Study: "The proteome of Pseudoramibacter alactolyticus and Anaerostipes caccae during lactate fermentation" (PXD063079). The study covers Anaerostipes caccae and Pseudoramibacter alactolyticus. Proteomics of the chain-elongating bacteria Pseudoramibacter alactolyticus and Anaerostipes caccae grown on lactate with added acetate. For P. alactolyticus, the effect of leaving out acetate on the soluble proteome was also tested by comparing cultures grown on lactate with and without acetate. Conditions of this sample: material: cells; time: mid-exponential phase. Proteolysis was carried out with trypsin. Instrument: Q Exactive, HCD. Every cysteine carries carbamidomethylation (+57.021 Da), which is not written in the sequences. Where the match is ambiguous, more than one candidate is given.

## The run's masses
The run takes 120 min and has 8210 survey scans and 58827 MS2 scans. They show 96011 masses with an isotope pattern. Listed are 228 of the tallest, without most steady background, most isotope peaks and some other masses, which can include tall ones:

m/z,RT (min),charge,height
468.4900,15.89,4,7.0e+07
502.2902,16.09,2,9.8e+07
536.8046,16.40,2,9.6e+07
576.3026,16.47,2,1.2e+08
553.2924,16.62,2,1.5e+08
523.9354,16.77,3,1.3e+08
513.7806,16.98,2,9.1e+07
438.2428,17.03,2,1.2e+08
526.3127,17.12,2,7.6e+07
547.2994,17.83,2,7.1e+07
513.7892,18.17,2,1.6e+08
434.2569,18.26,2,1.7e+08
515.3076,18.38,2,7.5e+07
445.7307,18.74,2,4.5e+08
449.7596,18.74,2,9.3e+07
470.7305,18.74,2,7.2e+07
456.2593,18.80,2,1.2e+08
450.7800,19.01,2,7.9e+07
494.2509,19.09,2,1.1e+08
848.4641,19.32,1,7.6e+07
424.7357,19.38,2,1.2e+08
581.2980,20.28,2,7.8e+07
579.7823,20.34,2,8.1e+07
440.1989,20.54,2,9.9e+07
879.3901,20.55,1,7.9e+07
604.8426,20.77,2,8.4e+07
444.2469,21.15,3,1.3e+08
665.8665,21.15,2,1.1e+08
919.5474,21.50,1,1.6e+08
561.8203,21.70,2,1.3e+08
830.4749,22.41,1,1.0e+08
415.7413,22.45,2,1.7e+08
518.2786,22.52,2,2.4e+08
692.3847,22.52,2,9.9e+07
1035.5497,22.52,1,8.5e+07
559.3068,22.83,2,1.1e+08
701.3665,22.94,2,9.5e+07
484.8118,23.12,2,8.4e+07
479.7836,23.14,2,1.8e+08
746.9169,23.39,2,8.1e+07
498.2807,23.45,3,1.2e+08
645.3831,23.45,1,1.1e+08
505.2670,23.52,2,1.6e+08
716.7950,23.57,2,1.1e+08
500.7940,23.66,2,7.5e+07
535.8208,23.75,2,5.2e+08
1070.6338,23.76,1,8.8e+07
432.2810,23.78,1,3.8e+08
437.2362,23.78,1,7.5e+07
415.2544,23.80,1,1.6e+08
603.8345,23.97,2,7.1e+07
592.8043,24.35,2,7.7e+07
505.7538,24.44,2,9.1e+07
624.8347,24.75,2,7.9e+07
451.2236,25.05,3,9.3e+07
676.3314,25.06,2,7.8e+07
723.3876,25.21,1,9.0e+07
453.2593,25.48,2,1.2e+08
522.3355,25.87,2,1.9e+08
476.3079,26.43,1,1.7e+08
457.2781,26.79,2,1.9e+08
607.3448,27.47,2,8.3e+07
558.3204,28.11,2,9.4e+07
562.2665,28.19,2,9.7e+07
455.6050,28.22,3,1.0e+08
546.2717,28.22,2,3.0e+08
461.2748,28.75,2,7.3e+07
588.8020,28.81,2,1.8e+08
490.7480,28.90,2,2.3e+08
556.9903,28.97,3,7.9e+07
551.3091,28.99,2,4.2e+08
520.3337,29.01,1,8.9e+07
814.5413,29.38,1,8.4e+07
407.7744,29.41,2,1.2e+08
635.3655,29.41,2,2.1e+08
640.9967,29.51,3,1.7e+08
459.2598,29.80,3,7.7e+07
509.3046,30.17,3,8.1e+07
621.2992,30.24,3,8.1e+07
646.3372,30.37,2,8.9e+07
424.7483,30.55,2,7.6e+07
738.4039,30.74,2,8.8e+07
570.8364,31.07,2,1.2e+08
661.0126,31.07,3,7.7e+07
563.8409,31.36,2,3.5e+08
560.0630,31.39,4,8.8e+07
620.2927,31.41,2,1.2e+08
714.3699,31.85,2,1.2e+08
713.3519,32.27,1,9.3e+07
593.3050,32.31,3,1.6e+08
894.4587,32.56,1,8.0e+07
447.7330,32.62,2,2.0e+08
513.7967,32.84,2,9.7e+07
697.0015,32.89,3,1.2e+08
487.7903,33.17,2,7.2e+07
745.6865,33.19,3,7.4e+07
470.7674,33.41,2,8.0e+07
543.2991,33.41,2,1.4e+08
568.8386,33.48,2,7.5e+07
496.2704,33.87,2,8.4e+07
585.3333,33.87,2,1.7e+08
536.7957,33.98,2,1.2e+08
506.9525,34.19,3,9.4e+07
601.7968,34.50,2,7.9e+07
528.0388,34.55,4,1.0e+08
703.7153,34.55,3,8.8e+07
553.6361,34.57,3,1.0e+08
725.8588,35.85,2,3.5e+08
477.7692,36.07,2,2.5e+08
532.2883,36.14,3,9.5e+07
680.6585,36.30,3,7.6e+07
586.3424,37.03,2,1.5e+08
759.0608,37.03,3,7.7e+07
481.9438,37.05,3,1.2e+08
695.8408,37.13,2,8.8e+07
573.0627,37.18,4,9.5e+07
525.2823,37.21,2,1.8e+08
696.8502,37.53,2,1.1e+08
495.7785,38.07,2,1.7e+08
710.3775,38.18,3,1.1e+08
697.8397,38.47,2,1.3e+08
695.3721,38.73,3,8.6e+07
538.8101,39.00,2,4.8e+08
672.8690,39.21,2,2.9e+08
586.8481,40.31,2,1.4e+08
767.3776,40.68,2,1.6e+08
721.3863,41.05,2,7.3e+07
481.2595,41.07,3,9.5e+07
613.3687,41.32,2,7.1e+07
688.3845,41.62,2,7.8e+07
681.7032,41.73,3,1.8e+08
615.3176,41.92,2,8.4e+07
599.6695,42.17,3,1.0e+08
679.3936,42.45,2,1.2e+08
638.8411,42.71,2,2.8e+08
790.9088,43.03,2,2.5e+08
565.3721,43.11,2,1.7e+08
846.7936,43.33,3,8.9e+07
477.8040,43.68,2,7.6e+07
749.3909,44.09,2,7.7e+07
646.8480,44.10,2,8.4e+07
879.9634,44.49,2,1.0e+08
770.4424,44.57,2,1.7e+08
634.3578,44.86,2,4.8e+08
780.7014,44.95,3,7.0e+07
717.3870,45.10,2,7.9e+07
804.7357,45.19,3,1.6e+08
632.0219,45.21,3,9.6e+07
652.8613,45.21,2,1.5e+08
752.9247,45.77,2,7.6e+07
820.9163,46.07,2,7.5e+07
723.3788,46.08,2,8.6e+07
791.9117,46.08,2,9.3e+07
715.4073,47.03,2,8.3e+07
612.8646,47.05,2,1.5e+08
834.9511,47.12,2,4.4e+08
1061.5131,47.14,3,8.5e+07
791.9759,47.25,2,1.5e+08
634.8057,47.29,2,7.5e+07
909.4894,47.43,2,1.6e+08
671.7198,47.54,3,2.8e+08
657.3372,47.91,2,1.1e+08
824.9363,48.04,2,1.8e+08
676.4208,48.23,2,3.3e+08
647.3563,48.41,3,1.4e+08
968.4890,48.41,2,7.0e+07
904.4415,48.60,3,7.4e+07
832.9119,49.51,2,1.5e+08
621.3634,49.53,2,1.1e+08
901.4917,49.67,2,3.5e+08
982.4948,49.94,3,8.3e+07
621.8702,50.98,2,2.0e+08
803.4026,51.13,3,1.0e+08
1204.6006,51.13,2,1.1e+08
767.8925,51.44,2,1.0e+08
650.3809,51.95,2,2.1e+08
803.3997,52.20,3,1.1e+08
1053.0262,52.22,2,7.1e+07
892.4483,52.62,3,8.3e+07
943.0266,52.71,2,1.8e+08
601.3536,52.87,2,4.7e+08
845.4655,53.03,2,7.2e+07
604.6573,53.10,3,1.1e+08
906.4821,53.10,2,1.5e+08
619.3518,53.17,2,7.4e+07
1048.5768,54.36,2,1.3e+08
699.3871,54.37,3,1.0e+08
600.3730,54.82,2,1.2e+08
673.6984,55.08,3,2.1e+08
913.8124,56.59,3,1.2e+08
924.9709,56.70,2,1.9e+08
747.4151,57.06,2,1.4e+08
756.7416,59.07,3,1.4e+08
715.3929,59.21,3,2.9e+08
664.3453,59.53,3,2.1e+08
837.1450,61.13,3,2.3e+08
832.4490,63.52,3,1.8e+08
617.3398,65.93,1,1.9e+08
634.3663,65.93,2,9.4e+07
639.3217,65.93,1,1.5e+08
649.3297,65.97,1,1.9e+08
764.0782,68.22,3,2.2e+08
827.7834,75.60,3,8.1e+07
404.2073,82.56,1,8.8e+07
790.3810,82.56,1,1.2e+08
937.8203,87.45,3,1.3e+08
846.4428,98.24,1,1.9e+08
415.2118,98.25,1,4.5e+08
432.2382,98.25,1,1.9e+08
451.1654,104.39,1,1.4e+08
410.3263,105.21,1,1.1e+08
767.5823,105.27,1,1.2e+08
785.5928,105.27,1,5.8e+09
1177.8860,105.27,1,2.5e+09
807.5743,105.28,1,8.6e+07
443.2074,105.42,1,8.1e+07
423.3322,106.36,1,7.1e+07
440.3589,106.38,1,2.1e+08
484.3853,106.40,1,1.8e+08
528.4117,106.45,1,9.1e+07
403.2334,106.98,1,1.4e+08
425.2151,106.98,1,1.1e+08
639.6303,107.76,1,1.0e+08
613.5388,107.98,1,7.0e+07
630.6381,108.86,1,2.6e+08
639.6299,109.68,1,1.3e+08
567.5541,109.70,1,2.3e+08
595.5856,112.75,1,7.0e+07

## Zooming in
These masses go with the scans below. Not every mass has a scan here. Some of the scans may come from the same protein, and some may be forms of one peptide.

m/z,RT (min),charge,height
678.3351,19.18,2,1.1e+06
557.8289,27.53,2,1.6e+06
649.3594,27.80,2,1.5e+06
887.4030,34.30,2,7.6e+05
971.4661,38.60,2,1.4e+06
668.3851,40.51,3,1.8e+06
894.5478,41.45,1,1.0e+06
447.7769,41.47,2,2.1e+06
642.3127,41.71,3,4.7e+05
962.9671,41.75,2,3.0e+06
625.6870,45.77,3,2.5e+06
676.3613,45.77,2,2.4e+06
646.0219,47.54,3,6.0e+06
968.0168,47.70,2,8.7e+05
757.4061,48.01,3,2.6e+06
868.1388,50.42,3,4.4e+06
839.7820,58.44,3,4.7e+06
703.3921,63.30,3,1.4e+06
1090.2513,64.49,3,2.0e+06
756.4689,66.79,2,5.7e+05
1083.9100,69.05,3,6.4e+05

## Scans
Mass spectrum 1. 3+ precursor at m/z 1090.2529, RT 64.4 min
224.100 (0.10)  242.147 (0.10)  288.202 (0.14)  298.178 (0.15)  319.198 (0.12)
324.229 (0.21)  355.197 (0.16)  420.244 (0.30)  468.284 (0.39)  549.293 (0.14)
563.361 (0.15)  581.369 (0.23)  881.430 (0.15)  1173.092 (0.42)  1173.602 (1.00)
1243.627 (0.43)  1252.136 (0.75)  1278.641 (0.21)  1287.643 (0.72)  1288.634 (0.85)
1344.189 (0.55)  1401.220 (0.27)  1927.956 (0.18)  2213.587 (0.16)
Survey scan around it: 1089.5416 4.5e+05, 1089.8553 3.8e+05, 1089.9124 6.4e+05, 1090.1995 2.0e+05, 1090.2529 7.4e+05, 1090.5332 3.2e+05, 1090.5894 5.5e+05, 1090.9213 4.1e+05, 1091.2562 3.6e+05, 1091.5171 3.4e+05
Top candidate: LGSPIILAGTPGTFSYANRDYLQAIVETTAK selected as M+1 [strong]
Fragment matches:
y3	319.20
y4	420.24
y5	549.29
y21^2	1173.09
y23^2	1252.14
y24^2	1287.64
y25^2	1344.19
b4	355.20
b5	468.28
b6	581.37
y23-NH3^2	1243.63
y24-H2O^2	1278.64
b6-H2O	563.36
internal SPI	298.18
internal PII	324.23
y21^2 13C	1173.60

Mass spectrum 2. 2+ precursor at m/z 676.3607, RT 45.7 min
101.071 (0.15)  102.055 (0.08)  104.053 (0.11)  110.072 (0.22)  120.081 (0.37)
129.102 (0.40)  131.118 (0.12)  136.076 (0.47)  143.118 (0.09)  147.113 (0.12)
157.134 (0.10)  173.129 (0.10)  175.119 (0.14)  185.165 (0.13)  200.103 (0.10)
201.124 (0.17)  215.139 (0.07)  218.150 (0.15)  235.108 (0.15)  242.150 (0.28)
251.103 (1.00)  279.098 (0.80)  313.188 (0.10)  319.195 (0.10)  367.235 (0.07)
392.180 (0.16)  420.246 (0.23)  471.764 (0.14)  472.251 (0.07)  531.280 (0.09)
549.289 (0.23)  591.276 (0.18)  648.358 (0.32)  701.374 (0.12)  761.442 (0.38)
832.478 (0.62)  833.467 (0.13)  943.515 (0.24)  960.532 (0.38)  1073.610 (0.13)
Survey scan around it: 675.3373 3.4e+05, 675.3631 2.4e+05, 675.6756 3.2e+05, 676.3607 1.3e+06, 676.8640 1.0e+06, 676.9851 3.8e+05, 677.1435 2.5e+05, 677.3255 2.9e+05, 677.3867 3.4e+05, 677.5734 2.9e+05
Top candidate: DYLQAIVETTAK [very strong]
Fragment matches:
y1	147.11
y2	218.15
y3	319.20
y4	420.25
y5	549.29
y6	648.36
y7	761.44
y8	832.48
y9	960.53
y10	1073.61
b2	279.10
b3	392.18
b5	591.28
y1-H2O	129.10
y2-NH3	201.12
y5-H2O	531.28
y9-NH3	943.52
y9-H2O^2	471.76
a2	251.10
internal QA	200.10
internal LQ	242.15
internal LQA	313.19
immonium Q	101.07
immonium E	102.06
immonium Y	136.08

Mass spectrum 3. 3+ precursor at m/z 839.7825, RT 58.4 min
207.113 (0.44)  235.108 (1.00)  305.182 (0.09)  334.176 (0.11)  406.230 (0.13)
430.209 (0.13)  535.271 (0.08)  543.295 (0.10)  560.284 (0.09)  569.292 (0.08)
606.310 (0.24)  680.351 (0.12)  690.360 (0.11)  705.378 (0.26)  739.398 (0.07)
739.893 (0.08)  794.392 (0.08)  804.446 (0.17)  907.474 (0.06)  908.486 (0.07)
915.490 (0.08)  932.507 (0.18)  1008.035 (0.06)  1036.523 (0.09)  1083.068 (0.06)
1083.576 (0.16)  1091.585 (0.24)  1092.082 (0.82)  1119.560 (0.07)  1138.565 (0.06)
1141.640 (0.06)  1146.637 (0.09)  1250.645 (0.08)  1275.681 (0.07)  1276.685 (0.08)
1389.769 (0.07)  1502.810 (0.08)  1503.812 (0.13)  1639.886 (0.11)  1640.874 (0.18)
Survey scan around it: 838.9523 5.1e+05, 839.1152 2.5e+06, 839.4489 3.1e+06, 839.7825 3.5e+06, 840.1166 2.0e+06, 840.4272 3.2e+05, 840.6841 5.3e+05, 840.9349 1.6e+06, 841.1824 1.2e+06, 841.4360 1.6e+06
Top candidate: YAVPAFNIHNLETIQVVAETSAK selected as M+2 [strong]; YAVPAFN[Deamidated]IHNLETIQVVAETSAK selected as M+1 [very weak]
Either deamidation, or the instrument picked a heavier isotope.
Fragment matches (best match):
y3	305.18
y4	406.23
y5	535.27
y6	606.31
y7	705.38
y8	804.45
y9	932.51
y11	1146.64
y12	1275.68
y14	1502.81
y20^2	1091.59
b2	235.11
b3	334.18
y20-NH3^2	1083.07
a2	207.11
internal PAFN	430.21
internal PAFNI	543.30
internal PAFNIH	680.35
y20-NH3^2 13C	1083.58
y20^2 13C	1092.08
y12 13C	1276.69
y14 13C	1503.81

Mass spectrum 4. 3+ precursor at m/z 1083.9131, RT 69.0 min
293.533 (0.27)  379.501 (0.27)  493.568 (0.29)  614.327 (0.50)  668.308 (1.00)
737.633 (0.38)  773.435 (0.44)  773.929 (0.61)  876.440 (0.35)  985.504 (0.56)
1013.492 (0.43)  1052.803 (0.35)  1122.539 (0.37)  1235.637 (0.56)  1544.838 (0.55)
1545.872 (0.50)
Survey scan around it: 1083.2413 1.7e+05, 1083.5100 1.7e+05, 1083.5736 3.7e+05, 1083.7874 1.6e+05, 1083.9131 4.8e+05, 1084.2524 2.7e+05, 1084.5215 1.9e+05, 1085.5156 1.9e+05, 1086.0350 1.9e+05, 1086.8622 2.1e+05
Top candidate: LDFDRLAEISEEVSVPLVLHGASGVPGDAVR selected as M+2 [weak]
Fragment matches:
y6	614.33
y11	985.50
y13	1235.64
y16	1544.84

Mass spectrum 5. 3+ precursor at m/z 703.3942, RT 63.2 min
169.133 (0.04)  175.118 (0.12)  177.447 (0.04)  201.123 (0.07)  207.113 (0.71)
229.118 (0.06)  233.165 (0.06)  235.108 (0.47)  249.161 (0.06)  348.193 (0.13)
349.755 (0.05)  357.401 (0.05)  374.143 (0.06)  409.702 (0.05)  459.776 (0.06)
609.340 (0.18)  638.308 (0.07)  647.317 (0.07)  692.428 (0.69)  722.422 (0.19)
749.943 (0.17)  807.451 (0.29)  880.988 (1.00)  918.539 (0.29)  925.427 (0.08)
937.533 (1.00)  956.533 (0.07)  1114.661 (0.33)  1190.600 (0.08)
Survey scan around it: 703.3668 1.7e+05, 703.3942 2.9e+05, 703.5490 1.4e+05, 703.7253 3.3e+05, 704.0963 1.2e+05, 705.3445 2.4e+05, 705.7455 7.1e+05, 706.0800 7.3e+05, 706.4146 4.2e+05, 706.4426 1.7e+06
Top candidate: AYLFDDLRPVPVLSFTVR [very strong]
Fragment matches:
y1	175.12
y5	609.34
y6	722.42
y8	918.54
y8^2	459.78
y10	1114.66
y12^2	692.43
y13^2	749.94
y14^2	807.45
y15^2	880.99
y16^2	937.53
b2	235.11
b3	348.19
a2	207.11
internal LS	201.12
internal DL	229.12

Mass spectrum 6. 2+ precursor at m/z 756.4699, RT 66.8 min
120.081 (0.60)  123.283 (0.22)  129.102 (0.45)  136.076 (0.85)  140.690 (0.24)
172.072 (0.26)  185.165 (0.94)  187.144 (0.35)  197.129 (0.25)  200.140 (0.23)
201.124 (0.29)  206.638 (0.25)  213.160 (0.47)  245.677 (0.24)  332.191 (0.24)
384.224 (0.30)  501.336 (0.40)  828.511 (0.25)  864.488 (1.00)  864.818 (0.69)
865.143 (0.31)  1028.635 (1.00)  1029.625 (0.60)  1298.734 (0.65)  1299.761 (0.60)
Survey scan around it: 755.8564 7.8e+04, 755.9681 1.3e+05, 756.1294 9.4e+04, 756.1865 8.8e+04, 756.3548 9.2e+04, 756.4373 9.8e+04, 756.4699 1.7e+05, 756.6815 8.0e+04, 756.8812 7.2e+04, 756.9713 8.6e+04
Top candidate: VLGNVSLDLVLGALK selected as M+1 [strong]
Fragment matches:
y5	501.34
y8	828.51
y10	1028.64
b2	213.16
b4	384.22
y1-H2O	129.10
a2	185.17

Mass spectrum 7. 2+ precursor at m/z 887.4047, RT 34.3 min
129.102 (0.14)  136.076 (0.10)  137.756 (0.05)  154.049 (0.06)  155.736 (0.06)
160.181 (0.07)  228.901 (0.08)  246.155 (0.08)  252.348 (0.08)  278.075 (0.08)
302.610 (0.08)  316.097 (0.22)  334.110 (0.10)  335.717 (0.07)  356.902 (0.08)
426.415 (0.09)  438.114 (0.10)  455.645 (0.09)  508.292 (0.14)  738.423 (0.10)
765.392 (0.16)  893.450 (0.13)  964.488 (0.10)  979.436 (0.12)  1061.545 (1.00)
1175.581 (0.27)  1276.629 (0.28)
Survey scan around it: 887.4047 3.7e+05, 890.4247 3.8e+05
Top candidate: DSMYTNPAQAADYVAR selected as M+1 [very strong]
Fragment matches:
y2	246.16
y4	508.29
y7	765.39
y8	893.45
y9	964.49
y10	1061.55
y11	1175.58
y12	1276.63
b3	334.11
b3-H2O	316.10
immonium Y	136.08

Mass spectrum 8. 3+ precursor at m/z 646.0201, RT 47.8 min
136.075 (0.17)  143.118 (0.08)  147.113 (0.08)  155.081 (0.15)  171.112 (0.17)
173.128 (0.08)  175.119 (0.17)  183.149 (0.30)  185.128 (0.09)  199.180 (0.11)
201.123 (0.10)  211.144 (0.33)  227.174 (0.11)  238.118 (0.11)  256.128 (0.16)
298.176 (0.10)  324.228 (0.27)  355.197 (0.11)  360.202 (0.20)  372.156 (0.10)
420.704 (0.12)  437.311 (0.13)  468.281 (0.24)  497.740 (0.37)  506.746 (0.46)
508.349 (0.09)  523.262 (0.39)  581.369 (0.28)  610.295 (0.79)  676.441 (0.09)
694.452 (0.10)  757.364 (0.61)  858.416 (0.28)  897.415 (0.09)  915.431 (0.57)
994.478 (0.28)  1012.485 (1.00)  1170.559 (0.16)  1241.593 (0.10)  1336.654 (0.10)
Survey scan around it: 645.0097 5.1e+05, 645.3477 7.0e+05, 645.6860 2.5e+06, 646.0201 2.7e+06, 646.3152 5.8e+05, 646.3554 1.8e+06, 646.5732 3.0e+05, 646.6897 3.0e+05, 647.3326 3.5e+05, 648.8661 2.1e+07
Top candidate: LGSPIILAGTPGTFSYANR selected as M+1 [very strong]
Fragment matches:
y1	175.12
y3	360.20
y4	523.26
y5	610.30
y6	757.36
y7	858.42
y8	915.43
y9	1012.49
y9^2	506.75
y11	1170.56
y12	1241.59
b2	171.11
b4	355.20
b5	468.28
b6	581.37
b7	694.45
y7-H2O^2	420.70
y8-H2O	897.42
y9-H2O	994.48
y9-H2O^2	497.74
y13-H2O	1336.65
b7-H2O	676.44
a2	143.12
internal PG	155.08
internal PI-CO	183.15
internal LA	185.13
internal II-CO	199.18
internal PI	211.14
internal II	227.17
internal GTP-H2O	238.12
internal GTP	256.13
internal SPI	298.18
internal PII	324.23
internal PIIL	437.31
internal PIILA	508.35
immonium Y	136.08

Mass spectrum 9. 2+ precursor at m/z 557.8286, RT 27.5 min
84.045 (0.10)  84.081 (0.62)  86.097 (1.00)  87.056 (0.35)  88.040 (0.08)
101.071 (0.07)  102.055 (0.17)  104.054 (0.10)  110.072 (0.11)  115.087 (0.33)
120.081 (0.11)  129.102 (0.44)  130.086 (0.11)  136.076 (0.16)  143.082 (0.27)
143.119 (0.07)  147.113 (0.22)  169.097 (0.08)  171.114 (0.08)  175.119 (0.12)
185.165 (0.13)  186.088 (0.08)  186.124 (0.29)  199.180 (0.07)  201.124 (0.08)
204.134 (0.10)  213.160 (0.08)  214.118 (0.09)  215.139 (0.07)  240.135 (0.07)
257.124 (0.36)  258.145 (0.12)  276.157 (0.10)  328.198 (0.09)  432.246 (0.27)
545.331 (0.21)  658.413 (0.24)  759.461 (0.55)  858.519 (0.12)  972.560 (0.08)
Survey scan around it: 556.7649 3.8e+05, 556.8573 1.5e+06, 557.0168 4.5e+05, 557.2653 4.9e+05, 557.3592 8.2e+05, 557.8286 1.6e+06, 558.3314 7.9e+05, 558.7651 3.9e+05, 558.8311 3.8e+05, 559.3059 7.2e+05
Top candidate: AANVTLIGVEK [very strong]
Fragment matches:
y1	147.11
y2	276.16
y4	432.25
y5	545.33
y6	658.41
y7	759.46
b2	143.08
b3	257.12
y1-H2O	129.10
y1-NH3	130.09
y2-H2O	258.15
a2	115.09
internal IG-CO	143.12
internal IG	171.11
internal AN	186.09
internal NV-CO	186.12
internal VT	201.12
internal NV	214.12
internal TL	215.14
immonium E-H2O	84.05
immonium K-NH3	84.08
immonium L/I	86.10
immonium N	87.06
immonium E	102.06

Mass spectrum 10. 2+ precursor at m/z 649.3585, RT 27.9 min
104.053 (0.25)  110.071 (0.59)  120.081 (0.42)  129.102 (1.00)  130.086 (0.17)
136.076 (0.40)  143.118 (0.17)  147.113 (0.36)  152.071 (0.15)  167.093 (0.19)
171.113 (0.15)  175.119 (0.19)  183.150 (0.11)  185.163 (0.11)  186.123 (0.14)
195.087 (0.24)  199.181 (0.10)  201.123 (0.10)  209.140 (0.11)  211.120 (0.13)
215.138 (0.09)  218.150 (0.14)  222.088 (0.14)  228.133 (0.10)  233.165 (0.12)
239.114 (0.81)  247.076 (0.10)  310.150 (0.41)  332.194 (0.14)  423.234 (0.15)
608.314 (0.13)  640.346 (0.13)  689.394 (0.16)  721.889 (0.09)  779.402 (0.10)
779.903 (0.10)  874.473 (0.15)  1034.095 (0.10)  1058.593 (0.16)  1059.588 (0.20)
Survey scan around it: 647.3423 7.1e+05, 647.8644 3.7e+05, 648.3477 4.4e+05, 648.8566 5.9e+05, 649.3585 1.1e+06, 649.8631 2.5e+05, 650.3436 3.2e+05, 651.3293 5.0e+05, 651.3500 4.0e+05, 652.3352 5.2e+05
Top candidate: THALANPFINAK selected as M+1 [very strong]
Fragment matches:
y1	147.11
y2	218.15
y3	332.19
y6	689.39
y8	874.47
y10	1058.59
b2	239.11
b3	310.15
b4	423.23
b6	608.31
y1-H2O	129.10
y1-NH3	130.09
y2-NH3	201.12
a2	211.12
precursor-NH3^2	640.35
internal IN	228.13
immonium H	110.07
immonium F	120.08
y10 13C	1059.59

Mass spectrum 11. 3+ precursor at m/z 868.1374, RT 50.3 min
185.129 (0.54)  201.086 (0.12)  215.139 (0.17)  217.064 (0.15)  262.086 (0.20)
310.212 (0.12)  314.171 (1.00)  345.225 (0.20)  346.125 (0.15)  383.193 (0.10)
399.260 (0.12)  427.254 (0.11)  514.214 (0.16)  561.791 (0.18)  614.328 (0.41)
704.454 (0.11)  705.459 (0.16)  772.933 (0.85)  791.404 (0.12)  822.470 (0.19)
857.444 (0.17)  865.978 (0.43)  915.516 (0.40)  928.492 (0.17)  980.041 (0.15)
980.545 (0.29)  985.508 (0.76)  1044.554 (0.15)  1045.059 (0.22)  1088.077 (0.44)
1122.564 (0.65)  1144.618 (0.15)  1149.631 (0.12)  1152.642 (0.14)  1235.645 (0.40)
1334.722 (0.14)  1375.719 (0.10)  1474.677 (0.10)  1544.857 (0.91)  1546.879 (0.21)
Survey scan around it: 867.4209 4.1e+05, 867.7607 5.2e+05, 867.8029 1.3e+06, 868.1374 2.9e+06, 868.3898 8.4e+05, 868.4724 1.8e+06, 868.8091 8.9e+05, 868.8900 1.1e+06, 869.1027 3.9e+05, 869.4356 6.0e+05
Top candidate: LAEISEEVSVPLVLHGASGVPGDAVR selected as M+1 [very strong]
Fragment matches:
y3	345.23
y6	614.33
y9	857.44
y10	928.49
y11	985.51
y12	1122.56
y12^2	561.79
y13	1235.65
y14	1334.72
y16	1544.86
y16^2	772.93
y17^2	822.47
y18^2	865.98
y19^2	915.52
y20^2	980.04
y21^2	1044.55
y22^2	1088.08
y23^2	1144.62
b2	185.13
b3	314.17
b4	427.25
a4	399.26
internal AE	201.09
internal VPL	310.21
internal SEE	346.13
y20^2 13C	980.55
y21^2 13C	1045.06

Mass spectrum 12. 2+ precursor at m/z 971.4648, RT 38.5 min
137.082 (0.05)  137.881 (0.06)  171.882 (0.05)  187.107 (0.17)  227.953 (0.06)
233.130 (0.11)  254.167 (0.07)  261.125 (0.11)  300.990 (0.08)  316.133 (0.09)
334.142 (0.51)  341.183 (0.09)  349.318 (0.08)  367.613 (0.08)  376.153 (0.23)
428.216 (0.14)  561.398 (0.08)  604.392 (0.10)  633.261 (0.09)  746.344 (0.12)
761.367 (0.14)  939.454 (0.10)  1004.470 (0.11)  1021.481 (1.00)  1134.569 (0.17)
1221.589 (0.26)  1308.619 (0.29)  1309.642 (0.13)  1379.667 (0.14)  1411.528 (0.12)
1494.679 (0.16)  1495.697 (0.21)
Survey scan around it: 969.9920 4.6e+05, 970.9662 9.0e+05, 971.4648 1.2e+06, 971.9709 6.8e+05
Top candidate: SVM[Oxidation]IDASSLPYEENIEK selected as M+1 [very strong]
Fragment matches:
y6	761.37
y8	1021.48
y9	1134.57
y10	1221.59
y11	1308.62
y12	1379.67
y13	1494.68
b2	187.11
b3	334.14
b3-H2O	316.13
internal M[Oxidation]I-CO	233.13
internal M[Oxidation]I	261.13
internal M[Oxidation]ID	376.15

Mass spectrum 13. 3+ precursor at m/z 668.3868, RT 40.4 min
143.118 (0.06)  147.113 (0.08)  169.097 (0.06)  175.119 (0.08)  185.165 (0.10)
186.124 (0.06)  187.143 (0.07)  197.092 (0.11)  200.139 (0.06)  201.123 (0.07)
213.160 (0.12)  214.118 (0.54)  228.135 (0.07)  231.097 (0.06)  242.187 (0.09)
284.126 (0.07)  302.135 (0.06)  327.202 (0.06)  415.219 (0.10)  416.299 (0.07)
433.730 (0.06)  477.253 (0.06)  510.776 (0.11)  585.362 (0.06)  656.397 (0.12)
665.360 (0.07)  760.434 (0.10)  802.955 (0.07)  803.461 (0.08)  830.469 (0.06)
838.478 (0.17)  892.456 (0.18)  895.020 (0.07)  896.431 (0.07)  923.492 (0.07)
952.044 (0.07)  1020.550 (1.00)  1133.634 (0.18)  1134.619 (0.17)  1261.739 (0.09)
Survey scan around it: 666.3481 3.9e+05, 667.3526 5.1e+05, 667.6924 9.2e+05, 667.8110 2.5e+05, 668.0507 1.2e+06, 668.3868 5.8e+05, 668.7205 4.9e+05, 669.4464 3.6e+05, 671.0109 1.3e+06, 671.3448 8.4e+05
Top candidate: VNIATELKIPYSQELRK selected as M+1 [very strong]
Fragment matches:
y1	147.11
y3	416.30
y6	760.43
y7	923.49
y8	1020.55
y8^2	510.78
y9	1133.63
y10	1261.74
y13^2	802.96
y14^2	838.48
y15^2	895.02
y16^2	952.04
b2	214.12
b3	327.20
y3-NH3^2	200.14
b2-NH3	197.09
a2	186.12
internal NI	228.14
internal TE	231.10
internal LK	242.19
internal ATE-H2O	284.13
internal ATE	302.14
internal IATE	415.22
y13^2 13C	803.46

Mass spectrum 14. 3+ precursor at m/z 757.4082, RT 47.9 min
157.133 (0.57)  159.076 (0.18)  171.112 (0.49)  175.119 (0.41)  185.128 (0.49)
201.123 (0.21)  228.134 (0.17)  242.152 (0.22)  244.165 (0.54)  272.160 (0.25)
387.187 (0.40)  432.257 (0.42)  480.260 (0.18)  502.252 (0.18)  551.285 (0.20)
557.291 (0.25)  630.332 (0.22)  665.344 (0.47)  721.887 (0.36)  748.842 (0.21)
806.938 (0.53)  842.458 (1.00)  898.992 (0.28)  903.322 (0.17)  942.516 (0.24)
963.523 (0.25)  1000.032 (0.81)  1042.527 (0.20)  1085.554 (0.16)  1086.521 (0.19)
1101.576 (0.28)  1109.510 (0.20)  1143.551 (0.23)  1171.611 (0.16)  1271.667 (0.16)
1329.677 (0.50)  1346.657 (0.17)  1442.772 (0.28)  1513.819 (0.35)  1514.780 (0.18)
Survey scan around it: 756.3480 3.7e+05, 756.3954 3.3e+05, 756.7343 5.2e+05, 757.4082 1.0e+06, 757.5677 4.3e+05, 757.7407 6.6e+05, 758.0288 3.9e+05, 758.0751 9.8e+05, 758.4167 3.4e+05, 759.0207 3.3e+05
Top candidate: TGIDSLAVAIGTAHGLYKEEPK [very strong]
Fragment matches:
y2	244.17
y4	502.25
y8	963.52
y10	1171.61
y12	1329.68
y12^2	665.34
y13	1442.77
y13^2	721.89
y14	1513.82
y15^2	806.94
y16^2	842.46
y17^2	898.99
y18^2	942.52
y19^2	1000.03
b2	159.08
b3	272.16
b4	387.19
internal LA-CO	157.13
internal GI	171.11
internal LA	185.13
internal SL	201.12
internal AVA	242.15

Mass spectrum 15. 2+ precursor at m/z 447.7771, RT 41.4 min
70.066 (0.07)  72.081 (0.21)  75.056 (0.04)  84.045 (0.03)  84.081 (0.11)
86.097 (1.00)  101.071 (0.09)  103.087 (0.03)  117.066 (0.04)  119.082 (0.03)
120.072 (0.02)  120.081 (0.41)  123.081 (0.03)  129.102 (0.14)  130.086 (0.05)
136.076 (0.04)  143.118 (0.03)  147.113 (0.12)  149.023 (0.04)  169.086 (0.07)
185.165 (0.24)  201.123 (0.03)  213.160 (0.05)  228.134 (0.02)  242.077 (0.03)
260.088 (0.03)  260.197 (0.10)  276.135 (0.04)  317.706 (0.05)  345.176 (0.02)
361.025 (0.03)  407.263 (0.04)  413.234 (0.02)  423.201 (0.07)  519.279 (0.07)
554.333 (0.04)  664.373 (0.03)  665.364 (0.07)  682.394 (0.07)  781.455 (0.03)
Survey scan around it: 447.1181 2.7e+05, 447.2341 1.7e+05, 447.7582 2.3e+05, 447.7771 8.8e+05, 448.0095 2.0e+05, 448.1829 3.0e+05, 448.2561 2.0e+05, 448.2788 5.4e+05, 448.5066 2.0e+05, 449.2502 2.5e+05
Top candidate: LVQFFLK [very strong]
Fragment matches:
y1	147.11
y2	260.20
y3	407.26
y4	554.33
y5	682.39
y6	781.46
b2	213.16
y1-H2O	129.10
y1-NH3	130.09
y5-NH3	665.36
a2	185.17
internal VQ	228.13
internal QF	276.14
internal QFF	423.20
immonium V	72.08
immonium Q-NH3	84.05
immonium K-NH3	84.08
immonium L/I	86.10
immonium Q	101.07
immonium F	120.08

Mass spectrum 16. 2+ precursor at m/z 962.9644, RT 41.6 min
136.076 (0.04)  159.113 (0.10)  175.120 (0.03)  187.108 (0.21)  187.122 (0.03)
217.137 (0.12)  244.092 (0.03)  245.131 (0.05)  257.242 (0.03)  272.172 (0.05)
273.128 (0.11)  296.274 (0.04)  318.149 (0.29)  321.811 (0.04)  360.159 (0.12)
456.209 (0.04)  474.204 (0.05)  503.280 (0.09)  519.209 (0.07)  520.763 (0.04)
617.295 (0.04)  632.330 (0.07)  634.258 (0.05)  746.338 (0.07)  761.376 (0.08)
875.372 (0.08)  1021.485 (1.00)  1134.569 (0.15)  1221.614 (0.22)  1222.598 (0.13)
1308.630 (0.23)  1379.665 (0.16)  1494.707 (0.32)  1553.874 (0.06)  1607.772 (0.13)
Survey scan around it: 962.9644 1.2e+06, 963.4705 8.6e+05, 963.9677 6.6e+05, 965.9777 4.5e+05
Top candidate: SVMIDASSLPYEENIEK [very strong]
Fragment matches:
y4	503.28
y5	632.33
y6	761.38
y8	1021.49
y9	1134.57
y10	1221.61
y11	1308.63
y12	1379.67
y13	1494.71
y14	1607.77
b2	187.11
b3	318.15
b6	617.30
a2	159.11
internal MI-CO	217.14
internal EN	244.09
internal MI	245.13
internal MID	360.16
internal PYEE	519.21
internal PYEENI	746.34
immonium Y	136.08

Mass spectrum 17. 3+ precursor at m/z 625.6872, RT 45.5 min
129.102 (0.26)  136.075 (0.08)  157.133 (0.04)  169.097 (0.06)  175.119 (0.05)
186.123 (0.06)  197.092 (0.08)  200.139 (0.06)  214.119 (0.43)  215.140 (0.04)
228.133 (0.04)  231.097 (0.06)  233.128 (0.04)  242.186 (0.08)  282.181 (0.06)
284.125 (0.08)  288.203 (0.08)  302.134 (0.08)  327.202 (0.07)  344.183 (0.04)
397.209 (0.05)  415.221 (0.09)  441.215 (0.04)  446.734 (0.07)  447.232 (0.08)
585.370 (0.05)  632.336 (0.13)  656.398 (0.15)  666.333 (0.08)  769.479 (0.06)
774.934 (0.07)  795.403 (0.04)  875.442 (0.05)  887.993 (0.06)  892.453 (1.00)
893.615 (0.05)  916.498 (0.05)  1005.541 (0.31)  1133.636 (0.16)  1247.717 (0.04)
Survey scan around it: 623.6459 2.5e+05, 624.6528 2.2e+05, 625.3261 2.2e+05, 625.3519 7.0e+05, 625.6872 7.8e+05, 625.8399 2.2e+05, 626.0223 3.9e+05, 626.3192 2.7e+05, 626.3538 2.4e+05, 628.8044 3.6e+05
Top candidate: VNIATELKIPYSQELR selected as M+1 [very strong]
Fragment matches:
y1	175.12
y2	288.20
y5	632.34
y6	795.40
y7	892.45
y7^2	446.73
y8	1005.54
y9	1133.64
y15^2	887.99
b2	214.12
b3	327.20
b2-NH3	197.09
a2	186.12
internal NI-CO	200.14
internal NI	228.13
internal TE	231.10
internal LK	242.19
internal ATE-H2O	284.13
internal ATE	302.13
internal TEL	344.18
internal IATE	415.22
immonium Y	136.08
y7^2 13C	447.23

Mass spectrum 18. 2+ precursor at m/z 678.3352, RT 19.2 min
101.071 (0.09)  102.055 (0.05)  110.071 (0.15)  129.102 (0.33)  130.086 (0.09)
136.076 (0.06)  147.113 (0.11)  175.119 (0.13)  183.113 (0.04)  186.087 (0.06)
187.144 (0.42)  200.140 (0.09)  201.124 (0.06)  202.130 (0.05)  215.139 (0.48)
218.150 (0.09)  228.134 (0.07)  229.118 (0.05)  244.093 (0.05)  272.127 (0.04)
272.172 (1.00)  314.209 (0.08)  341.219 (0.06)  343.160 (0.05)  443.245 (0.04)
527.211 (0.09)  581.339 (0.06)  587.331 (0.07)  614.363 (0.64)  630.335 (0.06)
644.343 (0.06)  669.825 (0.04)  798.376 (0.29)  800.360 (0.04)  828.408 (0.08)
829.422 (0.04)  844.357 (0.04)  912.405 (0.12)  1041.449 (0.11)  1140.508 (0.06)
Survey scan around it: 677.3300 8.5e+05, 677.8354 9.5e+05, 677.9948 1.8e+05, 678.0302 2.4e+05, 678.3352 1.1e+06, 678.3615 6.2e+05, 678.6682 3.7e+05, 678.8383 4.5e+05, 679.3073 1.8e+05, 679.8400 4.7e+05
Top candidate: TLVENPEANDPR selected as M+1 [very strong]
Fragment matches:
y1	175.12
y2	272.17
y7	798.38
y8	912.41
y9	1041.45
y10	1140.51
b2	215.14
b3	314.21
b4	443.25
a2	187.14
internal AN	186.09
internal VE-CO	201.12
internal VE	229.12
internal EN	244.09
internal VEN	343.16
internal PEAND	527.21
immonium E	102.06

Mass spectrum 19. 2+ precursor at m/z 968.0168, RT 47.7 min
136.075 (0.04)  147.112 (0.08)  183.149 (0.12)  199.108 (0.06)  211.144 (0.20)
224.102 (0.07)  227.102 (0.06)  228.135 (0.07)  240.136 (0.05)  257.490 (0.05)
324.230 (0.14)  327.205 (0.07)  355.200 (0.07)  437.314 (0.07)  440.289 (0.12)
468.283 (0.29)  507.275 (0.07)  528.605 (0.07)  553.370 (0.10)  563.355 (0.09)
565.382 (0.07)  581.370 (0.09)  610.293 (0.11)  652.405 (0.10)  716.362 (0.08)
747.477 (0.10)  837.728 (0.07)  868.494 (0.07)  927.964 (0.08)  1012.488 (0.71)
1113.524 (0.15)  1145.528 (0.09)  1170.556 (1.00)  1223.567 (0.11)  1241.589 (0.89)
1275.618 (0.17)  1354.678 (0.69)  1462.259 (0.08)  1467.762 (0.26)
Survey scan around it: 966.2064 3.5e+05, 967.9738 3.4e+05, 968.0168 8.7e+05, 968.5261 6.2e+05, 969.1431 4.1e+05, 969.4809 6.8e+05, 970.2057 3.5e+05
Top candidate: LGSPIILAGTPGTFSYANR [strong]
Fragment matches:
y5	610.29
y9	1012.49
y10	1113.52
y11	1170.56
y12	1241.59
y13	1354.68
y14	1467.76
b4	355.20
b5	468.28
b6	581.37
y12-H2O	1223.57
b3-H2O	240.14
b6-H2O	563.36
b8-H2O	747.48
a4	327.21
a5	440.29
a6	553.37
internal PI-CO	183.15
internal TP	199.11
internal PI	211.14
internal PII	324.23
internal PIIL	437.31
immonium Y	136.08

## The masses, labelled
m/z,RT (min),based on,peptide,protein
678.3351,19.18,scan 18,TLVENPEANDPR selected as M+1,gatY
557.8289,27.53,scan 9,AANVTLIGVEK,BMC domain protein (E6MI96)
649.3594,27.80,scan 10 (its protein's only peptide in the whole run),THALANPFINAK selected as M+1,"CRISPR-associated protein, Csh1 family (B0M918) (rests on one peptide)"
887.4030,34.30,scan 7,DSMYTNPAQAADYVAR selected as M+1,gatY
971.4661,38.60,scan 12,SVM[Oxidation]IDASSLPYEENIEK selected as M+1,gatY
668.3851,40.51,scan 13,VNIATELKIPYSQELRK selected as M+1,gatY
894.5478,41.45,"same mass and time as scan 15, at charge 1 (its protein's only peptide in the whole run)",LVQFFLK,"CRISPR-associated protein, Csh1 family (B0M918) (rests on one peptide)"
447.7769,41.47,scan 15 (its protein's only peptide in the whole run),LVQFFLK,"CRISPR-associated protein, Csh1 family (B0M918) (rests on one peptide)"
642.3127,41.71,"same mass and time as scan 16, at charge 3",SVMIDASSLPYEENIEK,gatY
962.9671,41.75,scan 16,SVMIDASSLPYEENIEK,gatY
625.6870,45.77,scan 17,VNIATELKIPYSQELR selected as M+1,gatY
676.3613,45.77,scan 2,DYLQAIVETTAK,gatY
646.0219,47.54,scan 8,LGSPIILAGTPGTFSYANR selected as M+1,gatY
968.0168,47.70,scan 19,LGSPIILAGTPGTFSYANR,gatY
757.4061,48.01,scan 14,TGIDSLAVAIGTAHGLYKEEPK,gatY
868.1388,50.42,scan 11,LAEISEEVSVPLVLHGASGVPGDAVR selected as M+1,gatY
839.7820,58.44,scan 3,YAVPAFNIHNLETIQVVAETSAK selected as M+2,gatY
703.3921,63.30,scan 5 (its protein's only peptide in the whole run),AYLFDDLRPVPVLSFTVR,"phosphoglucomutase (alpha-D-glucose-1,6-bisphosphate-dependent) (E6MIB5) (rests on one peptide)"
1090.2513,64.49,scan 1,LGSPIILAGTPGTFSYANRDYLQAIVETTAK selected as M+1,gatY
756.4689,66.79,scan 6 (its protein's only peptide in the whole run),VLGNVSLDLVLGALK selected as M+1,"CRISPR-associated protein, Csh1 family (B0M918) (rests on one peptide)"
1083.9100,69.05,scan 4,LDFDRLAEISEEVSVPLVLHGASGVPGDAVR selected as M+2 (uncertain),"gatY, if the peptide is right"

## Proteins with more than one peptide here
- Scans 1, 2, 3, 7, 8, 11, 12, 13, 14, 16, 17, 18 and 19: 11 peptides of tagatose-bisphosphate aldolase (gatY, B0MEG7, Anaerostipes caccae). These scans cover residues 21-74, 103-119, 154-191, 197-222 and 232-260 of its 287 residues. Scan 4 may belong here too.
- Scans 6, 10 and 15: 3 peptides of CRISPR-associated protein, Csh1 family (ANACAC_00045, B0M918, Anaerostipes caccae). These scans cover residues 412-426, 505-516 and 525-531 of its 581 residues.